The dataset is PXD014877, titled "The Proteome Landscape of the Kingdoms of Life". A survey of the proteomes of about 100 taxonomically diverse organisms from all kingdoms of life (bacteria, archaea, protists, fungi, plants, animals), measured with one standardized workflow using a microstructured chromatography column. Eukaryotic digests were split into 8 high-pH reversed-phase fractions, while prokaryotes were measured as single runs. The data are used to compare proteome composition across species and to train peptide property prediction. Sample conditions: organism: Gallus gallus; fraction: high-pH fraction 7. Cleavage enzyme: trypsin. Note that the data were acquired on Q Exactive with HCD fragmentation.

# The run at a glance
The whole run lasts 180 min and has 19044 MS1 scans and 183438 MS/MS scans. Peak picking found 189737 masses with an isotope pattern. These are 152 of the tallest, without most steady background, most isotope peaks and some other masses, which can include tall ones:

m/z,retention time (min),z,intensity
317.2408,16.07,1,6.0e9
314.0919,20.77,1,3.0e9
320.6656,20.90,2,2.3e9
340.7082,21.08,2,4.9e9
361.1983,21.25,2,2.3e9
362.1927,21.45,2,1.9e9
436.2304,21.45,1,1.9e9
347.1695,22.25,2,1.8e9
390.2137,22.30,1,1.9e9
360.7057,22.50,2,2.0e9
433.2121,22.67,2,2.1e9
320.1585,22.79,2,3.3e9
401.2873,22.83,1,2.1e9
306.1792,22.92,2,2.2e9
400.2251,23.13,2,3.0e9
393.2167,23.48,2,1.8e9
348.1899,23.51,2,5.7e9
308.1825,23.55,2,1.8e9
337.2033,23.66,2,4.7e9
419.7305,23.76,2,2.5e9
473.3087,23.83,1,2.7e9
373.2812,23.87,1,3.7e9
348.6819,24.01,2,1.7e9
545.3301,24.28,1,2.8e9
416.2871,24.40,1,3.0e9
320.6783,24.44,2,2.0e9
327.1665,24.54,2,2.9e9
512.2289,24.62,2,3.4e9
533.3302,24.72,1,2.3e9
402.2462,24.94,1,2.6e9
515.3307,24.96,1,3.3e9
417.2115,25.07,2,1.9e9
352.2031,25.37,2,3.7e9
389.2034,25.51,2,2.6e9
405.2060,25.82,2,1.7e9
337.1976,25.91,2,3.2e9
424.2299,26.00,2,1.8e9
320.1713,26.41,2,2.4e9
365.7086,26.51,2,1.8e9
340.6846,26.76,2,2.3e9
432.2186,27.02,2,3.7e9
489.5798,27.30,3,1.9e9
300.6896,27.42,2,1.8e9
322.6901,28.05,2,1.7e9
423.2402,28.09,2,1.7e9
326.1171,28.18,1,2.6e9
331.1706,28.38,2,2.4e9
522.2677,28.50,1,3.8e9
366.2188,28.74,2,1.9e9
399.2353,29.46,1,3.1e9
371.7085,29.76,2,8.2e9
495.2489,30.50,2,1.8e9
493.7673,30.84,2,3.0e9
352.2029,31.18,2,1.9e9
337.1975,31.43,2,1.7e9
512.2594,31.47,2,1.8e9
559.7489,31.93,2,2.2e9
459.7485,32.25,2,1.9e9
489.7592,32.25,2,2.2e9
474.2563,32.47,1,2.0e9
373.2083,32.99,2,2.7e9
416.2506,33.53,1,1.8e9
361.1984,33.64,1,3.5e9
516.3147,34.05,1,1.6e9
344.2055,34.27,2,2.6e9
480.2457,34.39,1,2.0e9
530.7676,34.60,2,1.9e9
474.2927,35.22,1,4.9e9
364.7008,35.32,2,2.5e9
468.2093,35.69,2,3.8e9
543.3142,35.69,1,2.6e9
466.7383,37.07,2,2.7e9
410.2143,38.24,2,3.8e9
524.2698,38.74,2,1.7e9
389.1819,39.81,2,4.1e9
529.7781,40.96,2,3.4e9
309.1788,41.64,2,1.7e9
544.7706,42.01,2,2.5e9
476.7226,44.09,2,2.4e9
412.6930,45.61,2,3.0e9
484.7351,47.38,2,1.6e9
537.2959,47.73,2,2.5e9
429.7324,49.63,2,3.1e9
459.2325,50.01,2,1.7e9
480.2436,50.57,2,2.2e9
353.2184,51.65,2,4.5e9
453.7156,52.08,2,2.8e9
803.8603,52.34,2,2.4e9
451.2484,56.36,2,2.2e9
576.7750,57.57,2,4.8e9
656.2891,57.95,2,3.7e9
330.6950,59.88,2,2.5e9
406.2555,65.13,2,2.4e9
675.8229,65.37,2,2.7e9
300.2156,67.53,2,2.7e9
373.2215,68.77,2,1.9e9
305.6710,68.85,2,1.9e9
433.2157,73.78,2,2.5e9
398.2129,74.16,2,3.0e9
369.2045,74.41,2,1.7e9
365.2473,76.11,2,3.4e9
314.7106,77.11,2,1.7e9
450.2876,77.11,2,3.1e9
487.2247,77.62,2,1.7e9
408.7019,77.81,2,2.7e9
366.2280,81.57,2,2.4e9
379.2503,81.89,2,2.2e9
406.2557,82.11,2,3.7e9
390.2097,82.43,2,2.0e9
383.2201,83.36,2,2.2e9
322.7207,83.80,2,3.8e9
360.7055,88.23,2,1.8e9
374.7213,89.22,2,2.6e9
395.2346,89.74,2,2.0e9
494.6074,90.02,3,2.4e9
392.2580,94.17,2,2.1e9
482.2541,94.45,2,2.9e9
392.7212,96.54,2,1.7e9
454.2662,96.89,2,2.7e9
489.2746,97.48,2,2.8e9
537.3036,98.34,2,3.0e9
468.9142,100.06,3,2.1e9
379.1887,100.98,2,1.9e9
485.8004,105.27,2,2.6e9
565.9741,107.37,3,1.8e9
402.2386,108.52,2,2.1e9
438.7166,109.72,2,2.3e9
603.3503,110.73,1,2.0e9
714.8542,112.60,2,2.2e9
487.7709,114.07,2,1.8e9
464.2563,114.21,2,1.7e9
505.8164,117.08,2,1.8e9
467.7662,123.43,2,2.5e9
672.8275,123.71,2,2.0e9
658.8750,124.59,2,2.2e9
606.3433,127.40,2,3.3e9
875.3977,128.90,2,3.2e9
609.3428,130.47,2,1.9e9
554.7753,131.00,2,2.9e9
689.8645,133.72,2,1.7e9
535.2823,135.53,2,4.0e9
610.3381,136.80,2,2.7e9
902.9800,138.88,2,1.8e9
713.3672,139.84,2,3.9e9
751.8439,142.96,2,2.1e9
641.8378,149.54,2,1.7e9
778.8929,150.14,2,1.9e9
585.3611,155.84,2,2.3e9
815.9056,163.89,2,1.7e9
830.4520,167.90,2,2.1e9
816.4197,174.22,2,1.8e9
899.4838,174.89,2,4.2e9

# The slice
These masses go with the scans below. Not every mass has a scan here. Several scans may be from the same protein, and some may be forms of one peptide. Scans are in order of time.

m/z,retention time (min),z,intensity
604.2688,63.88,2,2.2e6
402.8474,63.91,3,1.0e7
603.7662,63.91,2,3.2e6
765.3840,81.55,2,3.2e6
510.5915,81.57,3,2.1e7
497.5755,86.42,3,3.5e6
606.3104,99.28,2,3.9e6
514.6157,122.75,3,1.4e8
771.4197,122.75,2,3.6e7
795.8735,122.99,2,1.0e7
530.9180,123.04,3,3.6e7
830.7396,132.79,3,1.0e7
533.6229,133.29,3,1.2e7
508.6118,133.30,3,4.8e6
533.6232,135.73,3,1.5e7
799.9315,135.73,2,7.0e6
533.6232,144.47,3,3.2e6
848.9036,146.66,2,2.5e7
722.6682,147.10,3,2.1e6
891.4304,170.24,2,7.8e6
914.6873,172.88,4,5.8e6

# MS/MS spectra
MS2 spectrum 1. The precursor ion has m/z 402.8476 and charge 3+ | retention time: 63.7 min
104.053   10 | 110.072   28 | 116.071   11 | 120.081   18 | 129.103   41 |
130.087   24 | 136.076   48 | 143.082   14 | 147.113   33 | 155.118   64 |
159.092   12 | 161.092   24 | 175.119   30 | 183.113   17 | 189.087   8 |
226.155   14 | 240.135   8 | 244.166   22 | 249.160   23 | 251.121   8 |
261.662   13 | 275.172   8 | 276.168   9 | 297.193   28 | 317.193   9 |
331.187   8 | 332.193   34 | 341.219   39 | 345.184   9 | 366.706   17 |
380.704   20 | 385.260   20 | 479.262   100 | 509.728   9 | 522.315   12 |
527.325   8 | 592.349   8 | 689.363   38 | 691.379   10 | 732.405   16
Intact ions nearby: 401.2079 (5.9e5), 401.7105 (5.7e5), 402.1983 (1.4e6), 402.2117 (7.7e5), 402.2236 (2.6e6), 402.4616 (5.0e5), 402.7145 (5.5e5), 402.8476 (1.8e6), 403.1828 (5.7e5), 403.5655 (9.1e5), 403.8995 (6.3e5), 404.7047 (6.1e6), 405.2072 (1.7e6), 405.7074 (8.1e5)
Marked peaks: 104.053 -> imm M, 110.072 -> imm H, 129.103 -> y1-H2O, 130.087 -> y1-NH3, 136.076 -> imm Y, 147.113 -> y1, 161.092 -> a2, 189.087 -> b2, 226.155 -> y2-H2O, 244.166 -> y2, 509.728 -> y8(2+)
Call: TSPYDHMMPK
Conf.: 0.90

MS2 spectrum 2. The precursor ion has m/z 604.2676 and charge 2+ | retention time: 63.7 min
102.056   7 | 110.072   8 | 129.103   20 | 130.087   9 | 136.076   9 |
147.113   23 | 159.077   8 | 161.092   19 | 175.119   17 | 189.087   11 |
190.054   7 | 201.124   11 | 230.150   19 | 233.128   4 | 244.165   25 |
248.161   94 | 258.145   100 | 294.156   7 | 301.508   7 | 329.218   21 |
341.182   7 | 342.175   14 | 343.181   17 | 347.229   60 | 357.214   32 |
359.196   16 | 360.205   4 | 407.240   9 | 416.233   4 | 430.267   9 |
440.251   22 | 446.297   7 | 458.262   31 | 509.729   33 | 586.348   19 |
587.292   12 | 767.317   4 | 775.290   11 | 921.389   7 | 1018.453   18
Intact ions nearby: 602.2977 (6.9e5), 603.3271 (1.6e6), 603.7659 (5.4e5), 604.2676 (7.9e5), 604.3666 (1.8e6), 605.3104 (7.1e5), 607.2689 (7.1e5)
Marked peaks: 110.072 -> imm H, 129.103 -> y1-H2O, 130.087 -> y1-NH3, 136.076 -> imm Y, 147.113 -> y1, 161.092 -> a2, 189.087 -> b2, 244.165 -> y2, 258.145 -> a3, 509.729 -> y8(2+), 775.290 -> internal PYDHMM, 921.389 -> y7, 1018.453 -> y8
Call: TSPYDHMMPK as its M+1 isotope
Conf.: 0.65

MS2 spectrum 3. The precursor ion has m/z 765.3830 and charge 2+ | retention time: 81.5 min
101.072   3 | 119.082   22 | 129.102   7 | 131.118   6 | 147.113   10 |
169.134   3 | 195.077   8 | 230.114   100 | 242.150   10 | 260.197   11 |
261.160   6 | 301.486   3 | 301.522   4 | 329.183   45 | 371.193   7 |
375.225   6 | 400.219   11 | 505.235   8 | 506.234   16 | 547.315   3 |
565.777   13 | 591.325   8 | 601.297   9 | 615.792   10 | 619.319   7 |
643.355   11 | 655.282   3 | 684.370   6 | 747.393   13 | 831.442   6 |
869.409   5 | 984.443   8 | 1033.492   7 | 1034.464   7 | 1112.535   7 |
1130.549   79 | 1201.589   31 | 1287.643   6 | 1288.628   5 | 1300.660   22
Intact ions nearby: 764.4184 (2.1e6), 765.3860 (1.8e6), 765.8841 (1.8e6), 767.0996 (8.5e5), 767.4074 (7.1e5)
Marked peaks: 101.072 -> imm Q, 129.102 -> y1-H2O, 147.113 -> y1, 230.114 -> b2, 329.183 -> b3, 375.225 -> y3, 400.219 -> b4, 547.315 -> y5, 565.777 -> y10(2+), 601.297 -> y11(2+), 655.282 -> internal PSDFHA, 684.370 -> y6, 831.442 -> y7, 1033.492 -> y9, 1112.535 -> y10-H2O, 1130.549 -> y10, 1201.589 -> y11, 1300.660 -> y12
Call: TQVAPSDFHATLDK
Conf.: 0.99

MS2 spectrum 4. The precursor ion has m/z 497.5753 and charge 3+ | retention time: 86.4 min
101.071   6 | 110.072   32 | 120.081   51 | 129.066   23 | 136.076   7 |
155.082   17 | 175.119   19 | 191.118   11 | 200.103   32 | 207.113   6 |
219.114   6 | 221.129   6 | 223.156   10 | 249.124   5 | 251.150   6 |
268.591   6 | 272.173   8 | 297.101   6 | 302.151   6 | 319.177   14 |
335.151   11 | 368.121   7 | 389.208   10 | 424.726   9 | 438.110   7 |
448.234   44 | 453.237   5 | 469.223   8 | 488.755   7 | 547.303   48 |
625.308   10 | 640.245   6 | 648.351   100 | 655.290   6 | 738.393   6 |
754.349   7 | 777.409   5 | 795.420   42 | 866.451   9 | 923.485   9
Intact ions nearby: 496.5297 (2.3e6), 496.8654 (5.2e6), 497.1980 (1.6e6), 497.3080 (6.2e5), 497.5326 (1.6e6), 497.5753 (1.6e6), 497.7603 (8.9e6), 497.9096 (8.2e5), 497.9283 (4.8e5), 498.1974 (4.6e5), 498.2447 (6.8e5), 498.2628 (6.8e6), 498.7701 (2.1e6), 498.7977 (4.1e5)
Marked peaks: 110.072 -> imm H, 175.119 -> y1, 272.173 -> y2, 625.308 -> y5, 640.245 -> b5, 738.393 -> y6
Call: HDWNSLLSHEPR
Conf.: 0.90
Likely co-fragmented peptide: AGAFTVIC(+57.02)R, 2+, precursor 497.76. Ions: 129.066 -> b2, 200.103 -> b3, 335.151 -> y2, 448.234 -> y3, 547.303 -> y4, 648.351 -> y5, 795.420 -> y6, 923.485 -> y8

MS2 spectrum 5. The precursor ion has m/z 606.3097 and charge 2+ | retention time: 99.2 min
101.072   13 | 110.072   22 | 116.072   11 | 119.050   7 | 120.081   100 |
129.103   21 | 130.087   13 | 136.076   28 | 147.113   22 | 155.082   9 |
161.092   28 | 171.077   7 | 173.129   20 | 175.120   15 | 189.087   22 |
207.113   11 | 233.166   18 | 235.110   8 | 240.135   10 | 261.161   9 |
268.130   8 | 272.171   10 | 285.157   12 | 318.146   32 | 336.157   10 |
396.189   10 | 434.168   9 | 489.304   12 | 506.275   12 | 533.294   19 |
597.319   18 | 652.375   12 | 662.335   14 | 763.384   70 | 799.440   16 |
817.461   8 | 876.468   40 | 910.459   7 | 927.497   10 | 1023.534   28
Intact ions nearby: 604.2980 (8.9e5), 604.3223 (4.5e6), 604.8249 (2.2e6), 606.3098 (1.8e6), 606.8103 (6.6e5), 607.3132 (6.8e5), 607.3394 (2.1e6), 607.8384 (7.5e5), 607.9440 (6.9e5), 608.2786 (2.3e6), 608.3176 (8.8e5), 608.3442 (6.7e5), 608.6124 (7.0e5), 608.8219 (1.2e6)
Marked peaks: 120.081 -> imm F, 129.103 -> y1-H2O, 130.087 -> y1-NH3, 147.113 -> y1, 161.092 -> a2, 171.077 -> b2-H2O, 189.087 -> b2, 207.113 -> internal SF-CO, 233.166 -> internal FL-CO, 235.110 -> internal SF, 261.161 -> internal FL, 318.146 -> b3-H2O, 336.157 -> b3, 533.294 -> y5, 662.335 -> y6, 763.384 -> y7, 876.468 -> y8, 1023.534 -> y9
Call: TSFLTESGLEK
Conf.: 0.99

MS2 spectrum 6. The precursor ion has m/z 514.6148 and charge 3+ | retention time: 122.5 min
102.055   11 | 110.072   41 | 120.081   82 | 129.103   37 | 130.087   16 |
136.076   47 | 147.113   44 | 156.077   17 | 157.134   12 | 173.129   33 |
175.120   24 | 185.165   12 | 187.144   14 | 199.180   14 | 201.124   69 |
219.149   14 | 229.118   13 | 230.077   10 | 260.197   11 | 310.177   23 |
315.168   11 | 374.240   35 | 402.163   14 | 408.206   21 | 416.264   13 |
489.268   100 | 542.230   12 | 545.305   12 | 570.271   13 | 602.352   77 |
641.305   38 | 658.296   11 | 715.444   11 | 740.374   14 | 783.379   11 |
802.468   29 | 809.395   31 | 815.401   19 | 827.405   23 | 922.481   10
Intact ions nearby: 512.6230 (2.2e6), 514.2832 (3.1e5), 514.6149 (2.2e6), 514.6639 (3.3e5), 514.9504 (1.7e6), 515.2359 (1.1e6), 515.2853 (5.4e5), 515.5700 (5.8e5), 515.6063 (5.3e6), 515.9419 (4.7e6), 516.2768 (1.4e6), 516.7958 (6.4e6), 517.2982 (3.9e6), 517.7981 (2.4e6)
Marked peaks: 102.055 -> imm E, 110.072 -> imm H, 120.081 -> imm F, 129.103 -> y1-H2O, 130.087 -> y1-NH3, 147.113 -> y1, 173.129 -> internal SL-CO, 201.124 -> internal SL, 219.149 -> a2, 229.118 -> internal LD, 230.077 -> internal DGG, 260.197 -> y2, 374.240 -> y4, 489.268 -> y5, 570.271 -> b5, 602.352 -> y6, 641.305 -> b6, 740.374 -> b7, 802.468 -> y8, 809.395 -> b8-H2O, 827.405 -> b8, 922.481 -> b9-H2O
Call: VFGHEAVSLLDGGLK
Conf.: 0.99

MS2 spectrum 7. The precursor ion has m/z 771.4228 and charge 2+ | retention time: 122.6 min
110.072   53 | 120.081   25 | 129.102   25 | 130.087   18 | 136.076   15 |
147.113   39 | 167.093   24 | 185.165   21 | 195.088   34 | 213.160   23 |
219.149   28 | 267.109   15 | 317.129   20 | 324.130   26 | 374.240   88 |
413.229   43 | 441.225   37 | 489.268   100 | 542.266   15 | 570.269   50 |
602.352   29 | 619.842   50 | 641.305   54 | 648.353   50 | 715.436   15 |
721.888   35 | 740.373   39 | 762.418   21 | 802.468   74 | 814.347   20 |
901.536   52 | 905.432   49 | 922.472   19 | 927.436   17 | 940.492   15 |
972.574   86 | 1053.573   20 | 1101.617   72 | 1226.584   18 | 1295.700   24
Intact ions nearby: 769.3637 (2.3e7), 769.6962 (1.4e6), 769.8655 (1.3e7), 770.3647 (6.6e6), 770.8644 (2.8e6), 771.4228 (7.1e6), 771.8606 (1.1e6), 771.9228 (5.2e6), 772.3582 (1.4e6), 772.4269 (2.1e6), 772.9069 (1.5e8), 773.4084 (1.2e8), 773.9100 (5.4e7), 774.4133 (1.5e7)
The same neutral mass as scan 6, in a different charge state and at about the same time. Shared peaks include scan 6's b5, b6, b7, y1, y4, y5, y6 and y8.
Marked peaks: 110.072 -> imm H, 120.081 -> imm F, 129.102 -> y1-H2O, 130.087 -> y1-NH3, 147.113 -> y1, 167.093 -> internal GH-CO, 195.088 -> internal GH, 219.149 -> a2, 267.109 -> internal HE, 324.130 -> internal GHE, 374.240 -> y4, 413.229 -> a4, 441.225 -> b4, 489.268 -> y5, 570.269 -> b5, 602.352 -> y6, 619.842 -> y12(2+), 641.305 -> b6, 648.353 -> y13(2+), 715.436 -> y7, 721.888 -> y14(2+), 740.373 -> b7, 762.418 -> p-H2O(2+), 802.468 -> y8, 901.536 -> y9, 922.472 -> b9-H2O, 940.492 -> b9, 972.574 -> y10, 1053.573 -> b10, 1101.617 -> y11, 1295.700 -> y13
Call: VFGHEAVSLLDGGLK
Conf.: 0.99

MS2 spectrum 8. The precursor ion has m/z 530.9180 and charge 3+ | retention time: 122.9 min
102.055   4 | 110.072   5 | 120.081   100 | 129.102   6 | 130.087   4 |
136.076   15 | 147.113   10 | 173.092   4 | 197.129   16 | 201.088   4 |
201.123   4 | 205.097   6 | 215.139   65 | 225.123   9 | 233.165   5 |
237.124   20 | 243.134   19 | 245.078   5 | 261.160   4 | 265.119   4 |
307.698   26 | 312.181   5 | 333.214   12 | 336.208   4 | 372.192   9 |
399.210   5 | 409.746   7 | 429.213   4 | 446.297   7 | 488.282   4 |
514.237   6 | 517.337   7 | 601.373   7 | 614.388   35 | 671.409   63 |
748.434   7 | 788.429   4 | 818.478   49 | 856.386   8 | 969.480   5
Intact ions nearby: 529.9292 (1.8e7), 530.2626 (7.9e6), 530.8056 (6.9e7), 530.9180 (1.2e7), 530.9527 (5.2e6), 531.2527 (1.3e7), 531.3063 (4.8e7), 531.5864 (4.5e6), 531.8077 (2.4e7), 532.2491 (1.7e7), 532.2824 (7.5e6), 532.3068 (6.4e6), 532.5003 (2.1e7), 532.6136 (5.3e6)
Marked peaks: 102.055 -> imm E, 110.072 -> imm H, 136.076 -> imm Y, 237.124 -> a2, 265.119 -> b2, 312.181 -> y2, 399.210 -> y3, 514.237 -> y4, 856.386 -> y7, 969.480 -> y8
Call: TYEDILDNLDSHR
Conf.: 0.90

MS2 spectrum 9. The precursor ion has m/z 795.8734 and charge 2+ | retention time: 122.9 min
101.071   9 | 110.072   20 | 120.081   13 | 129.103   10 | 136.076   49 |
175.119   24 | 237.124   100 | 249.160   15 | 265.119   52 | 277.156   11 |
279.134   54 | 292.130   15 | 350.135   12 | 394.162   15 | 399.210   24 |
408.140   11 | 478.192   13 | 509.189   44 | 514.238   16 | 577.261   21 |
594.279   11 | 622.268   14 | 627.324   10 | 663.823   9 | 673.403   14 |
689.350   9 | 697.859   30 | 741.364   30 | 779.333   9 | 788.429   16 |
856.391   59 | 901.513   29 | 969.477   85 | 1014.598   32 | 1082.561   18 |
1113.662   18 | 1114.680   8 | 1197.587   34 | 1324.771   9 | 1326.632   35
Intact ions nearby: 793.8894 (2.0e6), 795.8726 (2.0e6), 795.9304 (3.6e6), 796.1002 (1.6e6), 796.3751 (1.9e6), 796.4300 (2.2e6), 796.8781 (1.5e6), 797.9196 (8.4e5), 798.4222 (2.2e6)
Same neutral mass as scan 8, in a different charge state and at about the same time. Recurring here: scan 8's b2, y3, y4, y7 and y8.
Marked peaks: 110.072 -> imm H, 136.076 -> imm Y, 175.119 -> y1, 237.124 -> a2, 265.119 -> b2, 394.162 -> b3, 399.210 -> y3, 408.140 -> internal YED, 509.189 -> b4, 514.238 -> y4, 594.279 -> a5, 622.268 -> b5, 627.324 -> y5, 663.823 -> y11(2+), 741.364 -> y6, 856.391 -> y7, 969.477 -> y8, 1082.561 -> y9, 1197.587 -> y10, 1326.632 -> y11
Call: TYEDILDNLDSHR
Conf.: 0.99

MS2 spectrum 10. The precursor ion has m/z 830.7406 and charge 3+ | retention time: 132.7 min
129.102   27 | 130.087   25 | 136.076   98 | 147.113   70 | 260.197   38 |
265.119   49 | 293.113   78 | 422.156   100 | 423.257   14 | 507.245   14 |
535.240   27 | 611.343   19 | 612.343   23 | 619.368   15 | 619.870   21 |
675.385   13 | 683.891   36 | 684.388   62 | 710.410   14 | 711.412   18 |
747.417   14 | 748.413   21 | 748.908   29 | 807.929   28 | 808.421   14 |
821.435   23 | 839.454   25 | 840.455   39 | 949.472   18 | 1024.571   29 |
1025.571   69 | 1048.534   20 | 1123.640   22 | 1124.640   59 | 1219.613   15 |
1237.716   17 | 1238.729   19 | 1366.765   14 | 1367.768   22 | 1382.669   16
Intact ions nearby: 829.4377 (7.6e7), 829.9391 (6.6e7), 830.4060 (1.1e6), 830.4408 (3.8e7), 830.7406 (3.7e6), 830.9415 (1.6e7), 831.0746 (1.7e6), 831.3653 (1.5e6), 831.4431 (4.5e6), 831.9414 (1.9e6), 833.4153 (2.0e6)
Marked peaks: 136.076 -> imm Y, 747.417 -> y7
Call: LGVGNDSHVVVYDGSDQGLFSAPR as its M+1 isotope
Conf.: 0.35
Alternative assignments: AGGHRMPEIHVDYYGPRGHNAR 0.15

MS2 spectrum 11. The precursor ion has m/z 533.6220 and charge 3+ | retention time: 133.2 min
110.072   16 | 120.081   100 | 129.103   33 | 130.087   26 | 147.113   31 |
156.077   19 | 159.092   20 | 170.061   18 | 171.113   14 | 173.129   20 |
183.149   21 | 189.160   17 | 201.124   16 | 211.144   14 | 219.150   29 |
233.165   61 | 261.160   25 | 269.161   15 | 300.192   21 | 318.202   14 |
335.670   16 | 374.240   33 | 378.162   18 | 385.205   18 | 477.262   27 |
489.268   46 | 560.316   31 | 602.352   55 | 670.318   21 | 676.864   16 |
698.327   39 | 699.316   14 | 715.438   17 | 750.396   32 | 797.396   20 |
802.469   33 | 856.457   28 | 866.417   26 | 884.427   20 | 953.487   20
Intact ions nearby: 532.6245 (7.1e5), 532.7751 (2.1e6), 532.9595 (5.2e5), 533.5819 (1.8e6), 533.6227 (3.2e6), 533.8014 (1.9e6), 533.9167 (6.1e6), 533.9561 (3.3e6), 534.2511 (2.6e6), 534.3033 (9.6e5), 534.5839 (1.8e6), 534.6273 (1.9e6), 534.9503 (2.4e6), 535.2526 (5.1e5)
Compared with scan 7, this peptide measures about 57.01 Da heavier. Recurring here: scan 7's y1, y4, y5, y6, y7 and y8. Moved by the same mass, divided by the ion's charge: scan 7's b6 to 698.327, b7 to 797.396, y13(2+) to 676.864, y14(2+) to 750.396.
Marked peaks: 110.072 -> imm H, 120.081 -> imm F, 129.103 -> y1-H2O, 130.087 -> y1-NH3, 147.113 -> y1, 171.113 -> internal AV, 173.129 -> internal SL-CO, 201.124 -> internal SL, 219.150 -> a2, 300.192 -> y3-NH3, 374.240 -> y4, 489.268 -> y5, 602.352 -> y6, 676.864 -> y13(2+), 698.327 -> b6, 715.438 -> y7, 750.396 -> y14(2+), 797.396 -> b7, 802.469 -> y8, 866.417 -> b8-H2O, 884.427 -> b8
Call: VFGH(+57.02)EAVSLLDGGLK
Conf.: 0.60
Alternative assignments: VFGHE(+57.02)AVSLLDGGLK 0.15

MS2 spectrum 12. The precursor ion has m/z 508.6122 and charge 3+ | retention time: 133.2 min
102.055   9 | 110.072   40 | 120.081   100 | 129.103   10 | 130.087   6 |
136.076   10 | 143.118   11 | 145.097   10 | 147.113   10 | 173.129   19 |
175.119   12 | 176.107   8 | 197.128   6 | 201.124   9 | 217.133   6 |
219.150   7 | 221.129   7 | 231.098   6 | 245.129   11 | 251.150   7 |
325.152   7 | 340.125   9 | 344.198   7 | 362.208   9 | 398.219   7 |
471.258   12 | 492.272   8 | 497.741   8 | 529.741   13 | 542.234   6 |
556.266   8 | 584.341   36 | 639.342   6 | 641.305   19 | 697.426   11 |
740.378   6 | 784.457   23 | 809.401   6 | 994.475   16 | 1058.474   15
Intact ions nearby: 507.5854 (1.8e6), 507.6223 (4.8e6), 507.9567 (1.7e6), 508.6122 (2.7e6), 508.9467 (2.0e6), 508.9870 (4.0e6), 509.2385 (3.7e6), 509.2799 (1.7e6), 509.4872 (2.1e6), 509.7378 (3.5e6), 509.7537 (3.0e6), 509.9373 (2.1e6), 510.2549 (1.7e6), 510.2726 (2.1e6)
Against scan 6, this peptide measures about 18.01 Da lighter. The peaks in common include that scan's b6, b7 and y1. Shifted by that mass: that scan's y5 to 471.258, y6 to 584.341, y8 to 784.457.
Marked peaks: 102.055 -> imm E, 110.072 -> imm H, 120.081 -> imm F, 129.103 -> y1-H2O, 130.087 -> y1-NH3, 147.113 -> y1, 173.129 -> internal SL-CO, 201.124 -> internal SL, 219.150 -> a2, 325.152 -> internal LD(-18.01)GG, 471.258 -> y5, 584.341 -> y6, 639.342 -> y13(2+), 641.305 -> b6, 697.426 -> y7, 740.378 -> b7, 784.457 -> y8, 809.401 -> b8-H2O
Call: VFGHEAVSLLD(-18.01)GGLK
Conf.: 0.85

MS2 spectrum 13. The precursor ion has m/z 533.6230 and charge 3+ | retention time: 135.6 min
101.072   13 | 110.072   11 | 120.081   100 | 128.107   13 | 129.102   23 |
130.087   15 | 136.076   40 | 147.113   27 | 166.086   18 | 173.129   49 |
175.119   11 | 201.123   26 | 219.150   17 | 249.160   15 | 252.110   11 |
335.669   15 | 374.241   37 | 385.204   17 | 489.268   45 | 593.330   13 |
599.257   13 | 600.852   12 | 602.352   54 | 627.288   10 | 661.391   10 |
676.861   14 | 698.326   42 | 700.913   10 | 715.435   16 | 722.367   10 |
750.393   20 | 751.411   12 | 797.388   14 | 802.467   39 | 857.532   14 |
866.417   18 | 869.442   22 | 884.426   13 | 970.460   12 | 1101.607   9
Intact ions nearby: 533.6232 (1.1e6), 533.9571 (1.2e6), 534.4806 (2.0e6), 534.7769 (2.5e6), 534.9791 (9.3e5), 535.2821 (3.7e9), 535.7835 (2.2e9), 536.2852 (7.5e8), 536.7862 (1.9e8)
Against scan 7, this peptide measures about 57.02 Da heavier. The peaks in common include that scan's y1, y4, y5, y6, y7, y8 and y11. Shifted by that mass, divided by the ion's charge: scan 7's b5 to 627.288, b6 to 698.326, b7 to 797.388, y13(2+) to 676.861, y14(2+) to 750.393.
Marked peaks: 110.072 -> imm H, 120.081 -> imm F, 129.102 -> y1-H2O, 130.087 -> y1-NH3, 147.113 -> y1, 173.129 -> internal SL-CO, 201.123 -> internal SL, 219.150 -> a2, 252.110 -> internal GH(+57.02), 374.241 -> y4, 489.268 -> y5, 602.352 -> y6, 627.288 -> b5, 676.861 -> y13(2+), 698.326 -> b6, 715.435 -> y7, 750.393 -> y14(2+), 797.388 -> b7, 802.467 -> y8, 866.417 -> b8-H2O, 884.426 -> b8, 1101.607 -> y11
Call: VFGH(+57.02)EAVSLLDGGLK
Conf.: 0.70
Alternative assignments: VFGHE(+57.02)AVSLLDGGLK 0.05

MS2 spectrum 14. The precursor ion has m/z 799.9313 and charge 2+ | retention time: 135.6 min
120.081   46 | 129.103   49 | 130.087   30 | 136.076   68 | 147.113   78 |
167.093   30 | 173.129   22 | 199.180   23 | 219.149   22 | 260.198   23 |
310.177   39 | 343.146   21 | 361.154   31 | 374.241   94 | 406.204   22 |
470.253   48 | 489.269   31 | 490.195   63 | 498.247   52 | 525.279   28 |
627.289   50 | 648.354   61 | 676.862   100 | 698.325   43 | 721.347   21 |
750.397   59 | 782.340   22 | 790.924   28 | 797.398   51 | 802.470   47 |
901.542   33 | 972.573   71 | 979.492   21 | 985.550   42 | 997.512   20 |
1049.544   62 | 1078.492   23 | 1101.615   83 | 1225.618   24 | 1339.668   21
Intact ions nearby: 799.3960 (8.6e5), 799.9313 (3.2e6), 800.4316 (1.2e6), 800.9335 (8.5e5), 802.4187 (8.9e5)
Compared with scan 7, this peptide measures about 57.02 Da heavier. Shared peaks include scan 7's y1, y4, y5, y8, y9, y10 and y11. Moved by the same mass: that scan's b4 to 498.247, b5 to 627.289, b6 to 698.325, b7 to 797.398, b9 to 997.512.
Marked peaks: 120.081 -> imm F, 129.103 -> y1-H2O, 130.087 -> y1-NH3, 147.113 -> y1, 219.149 -> a2, 260.198 -> y2, 374.241 -> y4, 470.253 -> a4, 489.269 -> y5, 498.247 -> b4, 627.289 -> b5, 648.354 -> y12(2+), 676.862 -> y13(2+), 698.325 -> b6, 750.397 -> y14(2+), 790.924 -> p-H2O(2+), 797.398 -> b7, 802.470 -> y8, 901.542 -> y9, 972.573 -> y10, 979.492 -> b9-H2O, 997.512 -> b9, 1101.615 -> y11, 1225.618 -> b11, 1339.668 -> b13
Call: VFGH(+57.02)EAVSLLDGGLK
Conf.: 0.90

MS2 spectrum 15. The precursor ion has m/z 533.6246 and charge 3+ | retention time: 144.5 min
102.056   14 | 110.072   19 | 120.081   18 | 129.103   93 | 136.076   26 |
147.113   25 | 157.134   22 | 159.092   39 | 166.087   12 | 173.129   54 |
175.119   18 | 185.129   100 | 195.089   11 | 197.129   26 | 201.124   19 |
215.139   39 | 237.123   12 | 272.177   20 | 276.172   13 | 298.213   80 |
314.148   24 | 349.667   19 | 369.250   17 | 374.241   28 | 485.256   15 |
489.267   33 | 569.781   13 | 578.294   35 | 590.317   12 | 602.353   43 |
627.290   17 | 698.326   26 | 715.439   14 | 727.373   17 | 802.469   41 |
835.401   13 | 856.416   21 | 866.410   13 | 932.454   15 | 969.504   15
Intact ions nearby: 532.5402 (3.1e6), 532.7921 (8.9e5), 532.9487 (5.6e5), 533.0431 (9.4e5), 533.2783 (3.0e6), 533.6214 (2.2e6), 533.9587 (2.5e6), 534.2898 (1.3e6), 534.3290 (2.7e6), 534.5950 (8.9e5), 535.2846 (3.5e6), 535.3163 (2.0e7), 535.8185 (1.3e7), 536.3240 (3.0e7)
Marked peaks: 102.056 -> imm E, 110.072 -> imm H, 120.081 -> imm F, 129.103 -> y1-H2O, 147.113 -> y1, 276.172 -> a3, 314.148 -> b5(2+), 349.667 -> b6(2+), 374.241 -> y4, 489.267 -> y5, 602.353 -> y6, 627.290 -> b5, 698.326 -> b6, 715.439 -> y7, 802.469 -> y8, 866.410 -> b8-H2O
Call: VFGH(+57.02)EAVSLLDGGLK
Conf.: 0.45
Alternative assignments: (+57.02)-VFGHEAVSLLDGGLK 0.15; VFGHE(+57.02)AVSLLDGGLK 0.10

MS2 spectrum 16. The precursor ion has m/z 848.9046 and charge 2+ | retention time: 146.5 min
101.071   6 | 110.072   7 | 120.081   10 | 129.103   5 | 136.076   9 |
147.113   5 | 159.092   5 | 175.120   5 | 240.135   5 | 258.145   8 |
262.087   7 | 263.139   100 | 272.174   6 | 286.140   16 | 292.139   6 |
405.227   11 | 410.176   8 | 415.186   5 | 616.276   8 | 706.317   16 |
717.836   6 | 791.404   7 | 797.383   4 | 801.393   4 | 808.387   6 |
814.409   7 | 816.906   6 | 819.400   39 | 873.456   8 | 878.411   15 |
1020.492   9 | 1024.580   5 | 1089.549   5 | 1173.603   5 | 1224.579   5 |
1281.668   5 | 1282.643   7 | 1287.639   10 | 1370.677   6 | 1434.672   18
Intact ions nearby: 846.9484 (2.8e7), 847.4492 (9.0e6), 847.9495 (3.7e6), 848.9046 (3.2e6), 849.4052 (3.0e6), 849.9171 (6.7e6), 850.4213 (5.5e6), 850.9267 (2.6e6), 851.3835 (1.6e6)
Marked peaks: 110.072 -> imm H, 120.081 -> imm F, 258.145 -> a3, 262.087 -> internal NM(+15.99), 263.139 -> y2, 286.140 -> b3, 292.139 -> internal PGH, 405.227 -> internal PGHI, 410.176 -> y3, 415.186 -> b4, 616.276 -> internal PGSLNM(+15.99), 706.317 -> b7, 717.836 -> b14(2+), 791.404 -> a8, 801.393 -> b8-H2O, 814.409 -> y8-CH4SO, 816.906 -> p-CH4SO(2+), 819.400 -> b8, 878.411 -> y8, 1173.603 -> b12, 1282.643 -> y12, 1287.639 -> b13, 1370.677 -> b14-CH4SO, 1434.672 -> b14
Call: DGIEPGHIPGSLNM(+15.99)PF
Conf.: 0.99

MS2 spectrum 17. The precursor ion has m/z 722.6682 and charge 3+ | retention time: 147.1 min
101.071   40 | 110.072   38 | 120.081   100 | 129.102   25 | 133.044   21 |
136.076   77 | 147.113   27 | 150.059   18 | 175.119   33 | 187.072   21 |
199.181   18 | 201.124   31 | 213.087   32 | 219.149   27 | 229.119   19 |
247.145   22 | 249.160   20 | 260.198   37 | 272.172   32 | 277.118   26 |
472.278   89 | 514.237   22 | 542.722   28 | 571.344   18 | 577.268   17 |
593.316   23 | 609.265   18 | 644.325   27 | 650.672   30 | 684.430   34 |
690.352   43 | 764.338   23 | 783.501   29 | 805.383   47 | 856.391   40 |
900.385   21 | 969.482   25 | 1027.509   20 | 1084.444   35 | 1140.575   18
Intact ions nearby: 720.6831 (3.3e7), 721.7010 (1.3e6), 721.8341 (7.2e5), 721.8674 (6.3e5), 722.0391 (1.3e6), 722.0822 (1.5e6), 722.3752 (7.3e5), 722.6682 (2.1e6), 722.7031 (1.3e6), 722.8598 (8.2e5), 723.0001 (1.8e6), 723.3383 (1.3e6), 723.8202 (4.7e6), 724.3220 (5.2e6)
Marked peaks: 110.072 -> imm H, 133.044 -> a1, 136.076 -> imm Y, 175.119 -> y1, 514.237 -> y4, 542.722 -> b8(2+), 856.391 -> y7, 969.482 -> y8, 1084.444 -> b8
Call: C(+57.02)MVK(+57.02)TYEDILDNLDSHR
Conf.: 0.30

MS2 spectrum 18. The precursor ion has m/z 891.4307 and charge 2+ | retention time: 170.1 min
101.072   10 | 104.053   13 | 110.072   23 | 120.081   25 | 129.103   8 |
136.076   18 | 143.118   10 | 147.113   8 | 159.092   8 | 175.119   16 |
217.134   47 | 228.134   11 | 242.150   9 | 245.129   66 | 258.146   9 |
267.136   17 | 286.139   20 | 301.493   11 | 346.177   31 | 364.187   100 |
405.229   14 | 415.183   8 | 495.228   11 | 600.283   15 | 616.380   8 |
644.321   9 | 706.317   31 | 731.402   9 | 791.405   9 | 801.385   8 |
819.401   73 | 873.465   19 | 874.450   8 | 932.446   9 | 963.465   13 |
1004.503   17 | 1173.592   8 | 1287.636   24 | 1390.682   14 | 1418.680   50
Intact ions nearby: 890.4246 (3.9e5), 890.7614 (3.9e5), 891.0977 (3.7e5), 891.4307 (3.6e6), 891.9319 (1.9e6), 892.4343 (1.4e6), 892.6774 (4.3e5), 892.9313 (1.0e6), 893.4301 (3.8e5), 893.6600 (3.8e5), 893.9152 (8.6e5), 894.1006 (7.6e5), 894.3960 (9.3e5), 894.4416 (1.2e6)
Against scan 16, the neutral mass is about 85.05 Da heavier. The peaks in common include that scan's b3, b4, b7, b8, b12 and b13. Shifted by that mass: that scan's y3 to 495.228 (y4 here), y8 to 963.465 (y9 here).
Marked peaks: 104.053 -> imm M, 110.072 -> imm H, 120.081 -> imm F, 217.134 -> internal PF-CO, 228.134 -> internal LN, 245.129 -> internal PF, 258.146 -> a3, 267.136 -> y2, 286.139 -> b3, 346.177 -> y3-H2O, 364.187 -> y3, 415.183 -> b4, 495.228 -> y4, 600.283 -> internal PGSLNM, 644.321 -> b13(2+), 706.317 -> b7, 791.405 -> a8, 801.385 -> b8-H2O, 819.401 -> b8, 963.465 -> y9, 1173.592 -> b12, 1287.636 -> b13, 1390.682 -> a14, 1418.680 -> b14
Call: DGIEPGHIPGSLNMPFT
Conf.: 0.99

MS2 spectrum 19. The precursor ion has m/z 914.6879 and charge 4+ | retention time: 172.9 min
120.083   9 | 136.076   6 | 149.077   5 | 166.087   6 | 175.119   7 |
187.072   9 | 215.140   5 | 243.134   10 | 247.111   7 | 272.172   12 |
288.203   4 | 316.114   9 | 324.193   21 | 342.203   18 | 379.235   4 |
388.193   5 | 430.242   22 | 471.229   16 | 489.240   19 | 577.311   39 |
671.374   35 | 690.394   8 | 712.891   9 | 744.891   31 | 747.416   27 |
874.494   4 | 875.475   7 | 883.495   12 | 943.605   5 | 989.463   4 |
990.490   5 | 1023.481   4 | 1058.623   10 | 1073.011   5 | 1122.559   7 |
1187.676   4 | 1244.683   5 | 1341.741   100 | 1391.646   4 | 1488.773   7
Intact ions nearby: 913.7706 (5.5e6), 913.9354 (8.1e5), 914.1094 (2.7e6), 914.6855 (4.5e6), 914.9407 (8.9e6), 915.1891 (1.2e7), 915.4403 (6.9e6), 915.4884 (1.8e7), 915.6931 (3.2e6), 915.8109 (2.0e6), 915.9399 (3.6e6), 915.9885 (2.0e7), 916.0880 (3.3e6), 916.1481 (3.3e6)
Marked peaks: 120.083 -> imm F, 136.076 -> imm Y, 175.119 -> y1, 272.172 -> y2, 430.242 -> y4, 577.311 -> y5, 690.394 -> y6, 747.416 -> y7, 875.475 -> y8, 989.463 -> b28(3+), 1023.481 -> b19(2+), 1073.011 -> b20(2+), 1122.559 -> b21(2+)
Call: ANEFAEYVGK(+58.01)LGVGNDSHVVVYDGSDQGLFSAPR
Conf.: 0.30

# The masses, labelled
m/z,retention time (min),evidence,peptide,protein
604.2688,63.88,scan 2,TSPYDHMMPK as its M+1 isotope (uncertain),"MPST, if the peptide is right"
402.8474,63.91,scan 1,TSPYDHMMPK,MPST
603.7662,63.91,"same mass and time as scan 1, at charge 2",TSPYDHMMPK,MPST
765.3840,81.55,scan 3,TQVAPSDFHATLDK,MPST
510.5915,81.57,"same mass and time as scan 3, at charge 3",TQVAPSDFHATLDK,MPST
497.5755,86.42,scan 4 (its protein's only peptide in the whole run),HDWNSLLSHEPR,FOXRED2 (rests on one peptide)
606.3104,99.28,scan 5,TSFLTESGLEK,MPST
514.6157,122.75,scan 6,VFGHEAVSLLDGGLK,MPST
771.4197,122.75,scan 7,VFGHEAVSLLDGGLK,MPST
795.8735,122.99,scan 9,TYEDILDNLDSHR,MPST
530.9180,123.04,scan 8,TYEDILDNLDSHR,MPST
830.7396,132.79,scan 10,LGVGNDSHVVVYDGSDQGLFSAPR as its M+1 isotope (only a guess),"MPST, if the peptide is right"
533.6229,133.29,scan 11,VFGH(+57.02)EAVSLLDGGLK (uncertain),"MPST, if the peptide is right"
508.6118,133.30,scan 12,VFGHEAVSLLD(-18.01)GGLK,MPST
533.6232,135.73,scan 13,VFGH(+57.02)EAVSLLDGGLK (uncertain),"MPST, if the peptide is right"
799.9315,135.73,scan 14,VFGH(+57.02)EAVSLLDGGLK,MPST
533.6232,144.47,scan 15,VFGH(+57.02)EAVSLLDGGLK (only a guess),"MPST, if the peptide is right"
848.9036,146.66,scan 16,DGIEPGHIPGSLNM(+15.99)PF,MPST
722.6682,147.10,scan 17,C(+57.02)MVK(+57.02)TYEDILDNLDSHR (only a guess),"MPST, if the peptide is right"
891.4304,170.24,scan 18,DGIEPGHIPGSLNMPFT,MPST
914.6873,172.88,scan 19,ANEFAEYVGK(+58.01)LGVGNDSHVVVYDGSDQGLFSAPR (only a guess),"MPST, if the peptide is right"

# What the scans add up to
- Scans 1, 3, 5, 6, 7, 8, 9, 12, 14, 16 and 18: 7 peptides of Sulfurtransferase (MPST, A0A8V0YPT3). These scans cover residues 83-92, 133-147, 161-174, 179-191 and 212-238 of its 311 residues. Scans 2, 10, 11, 13, 15, 17 and 19 may belong here too.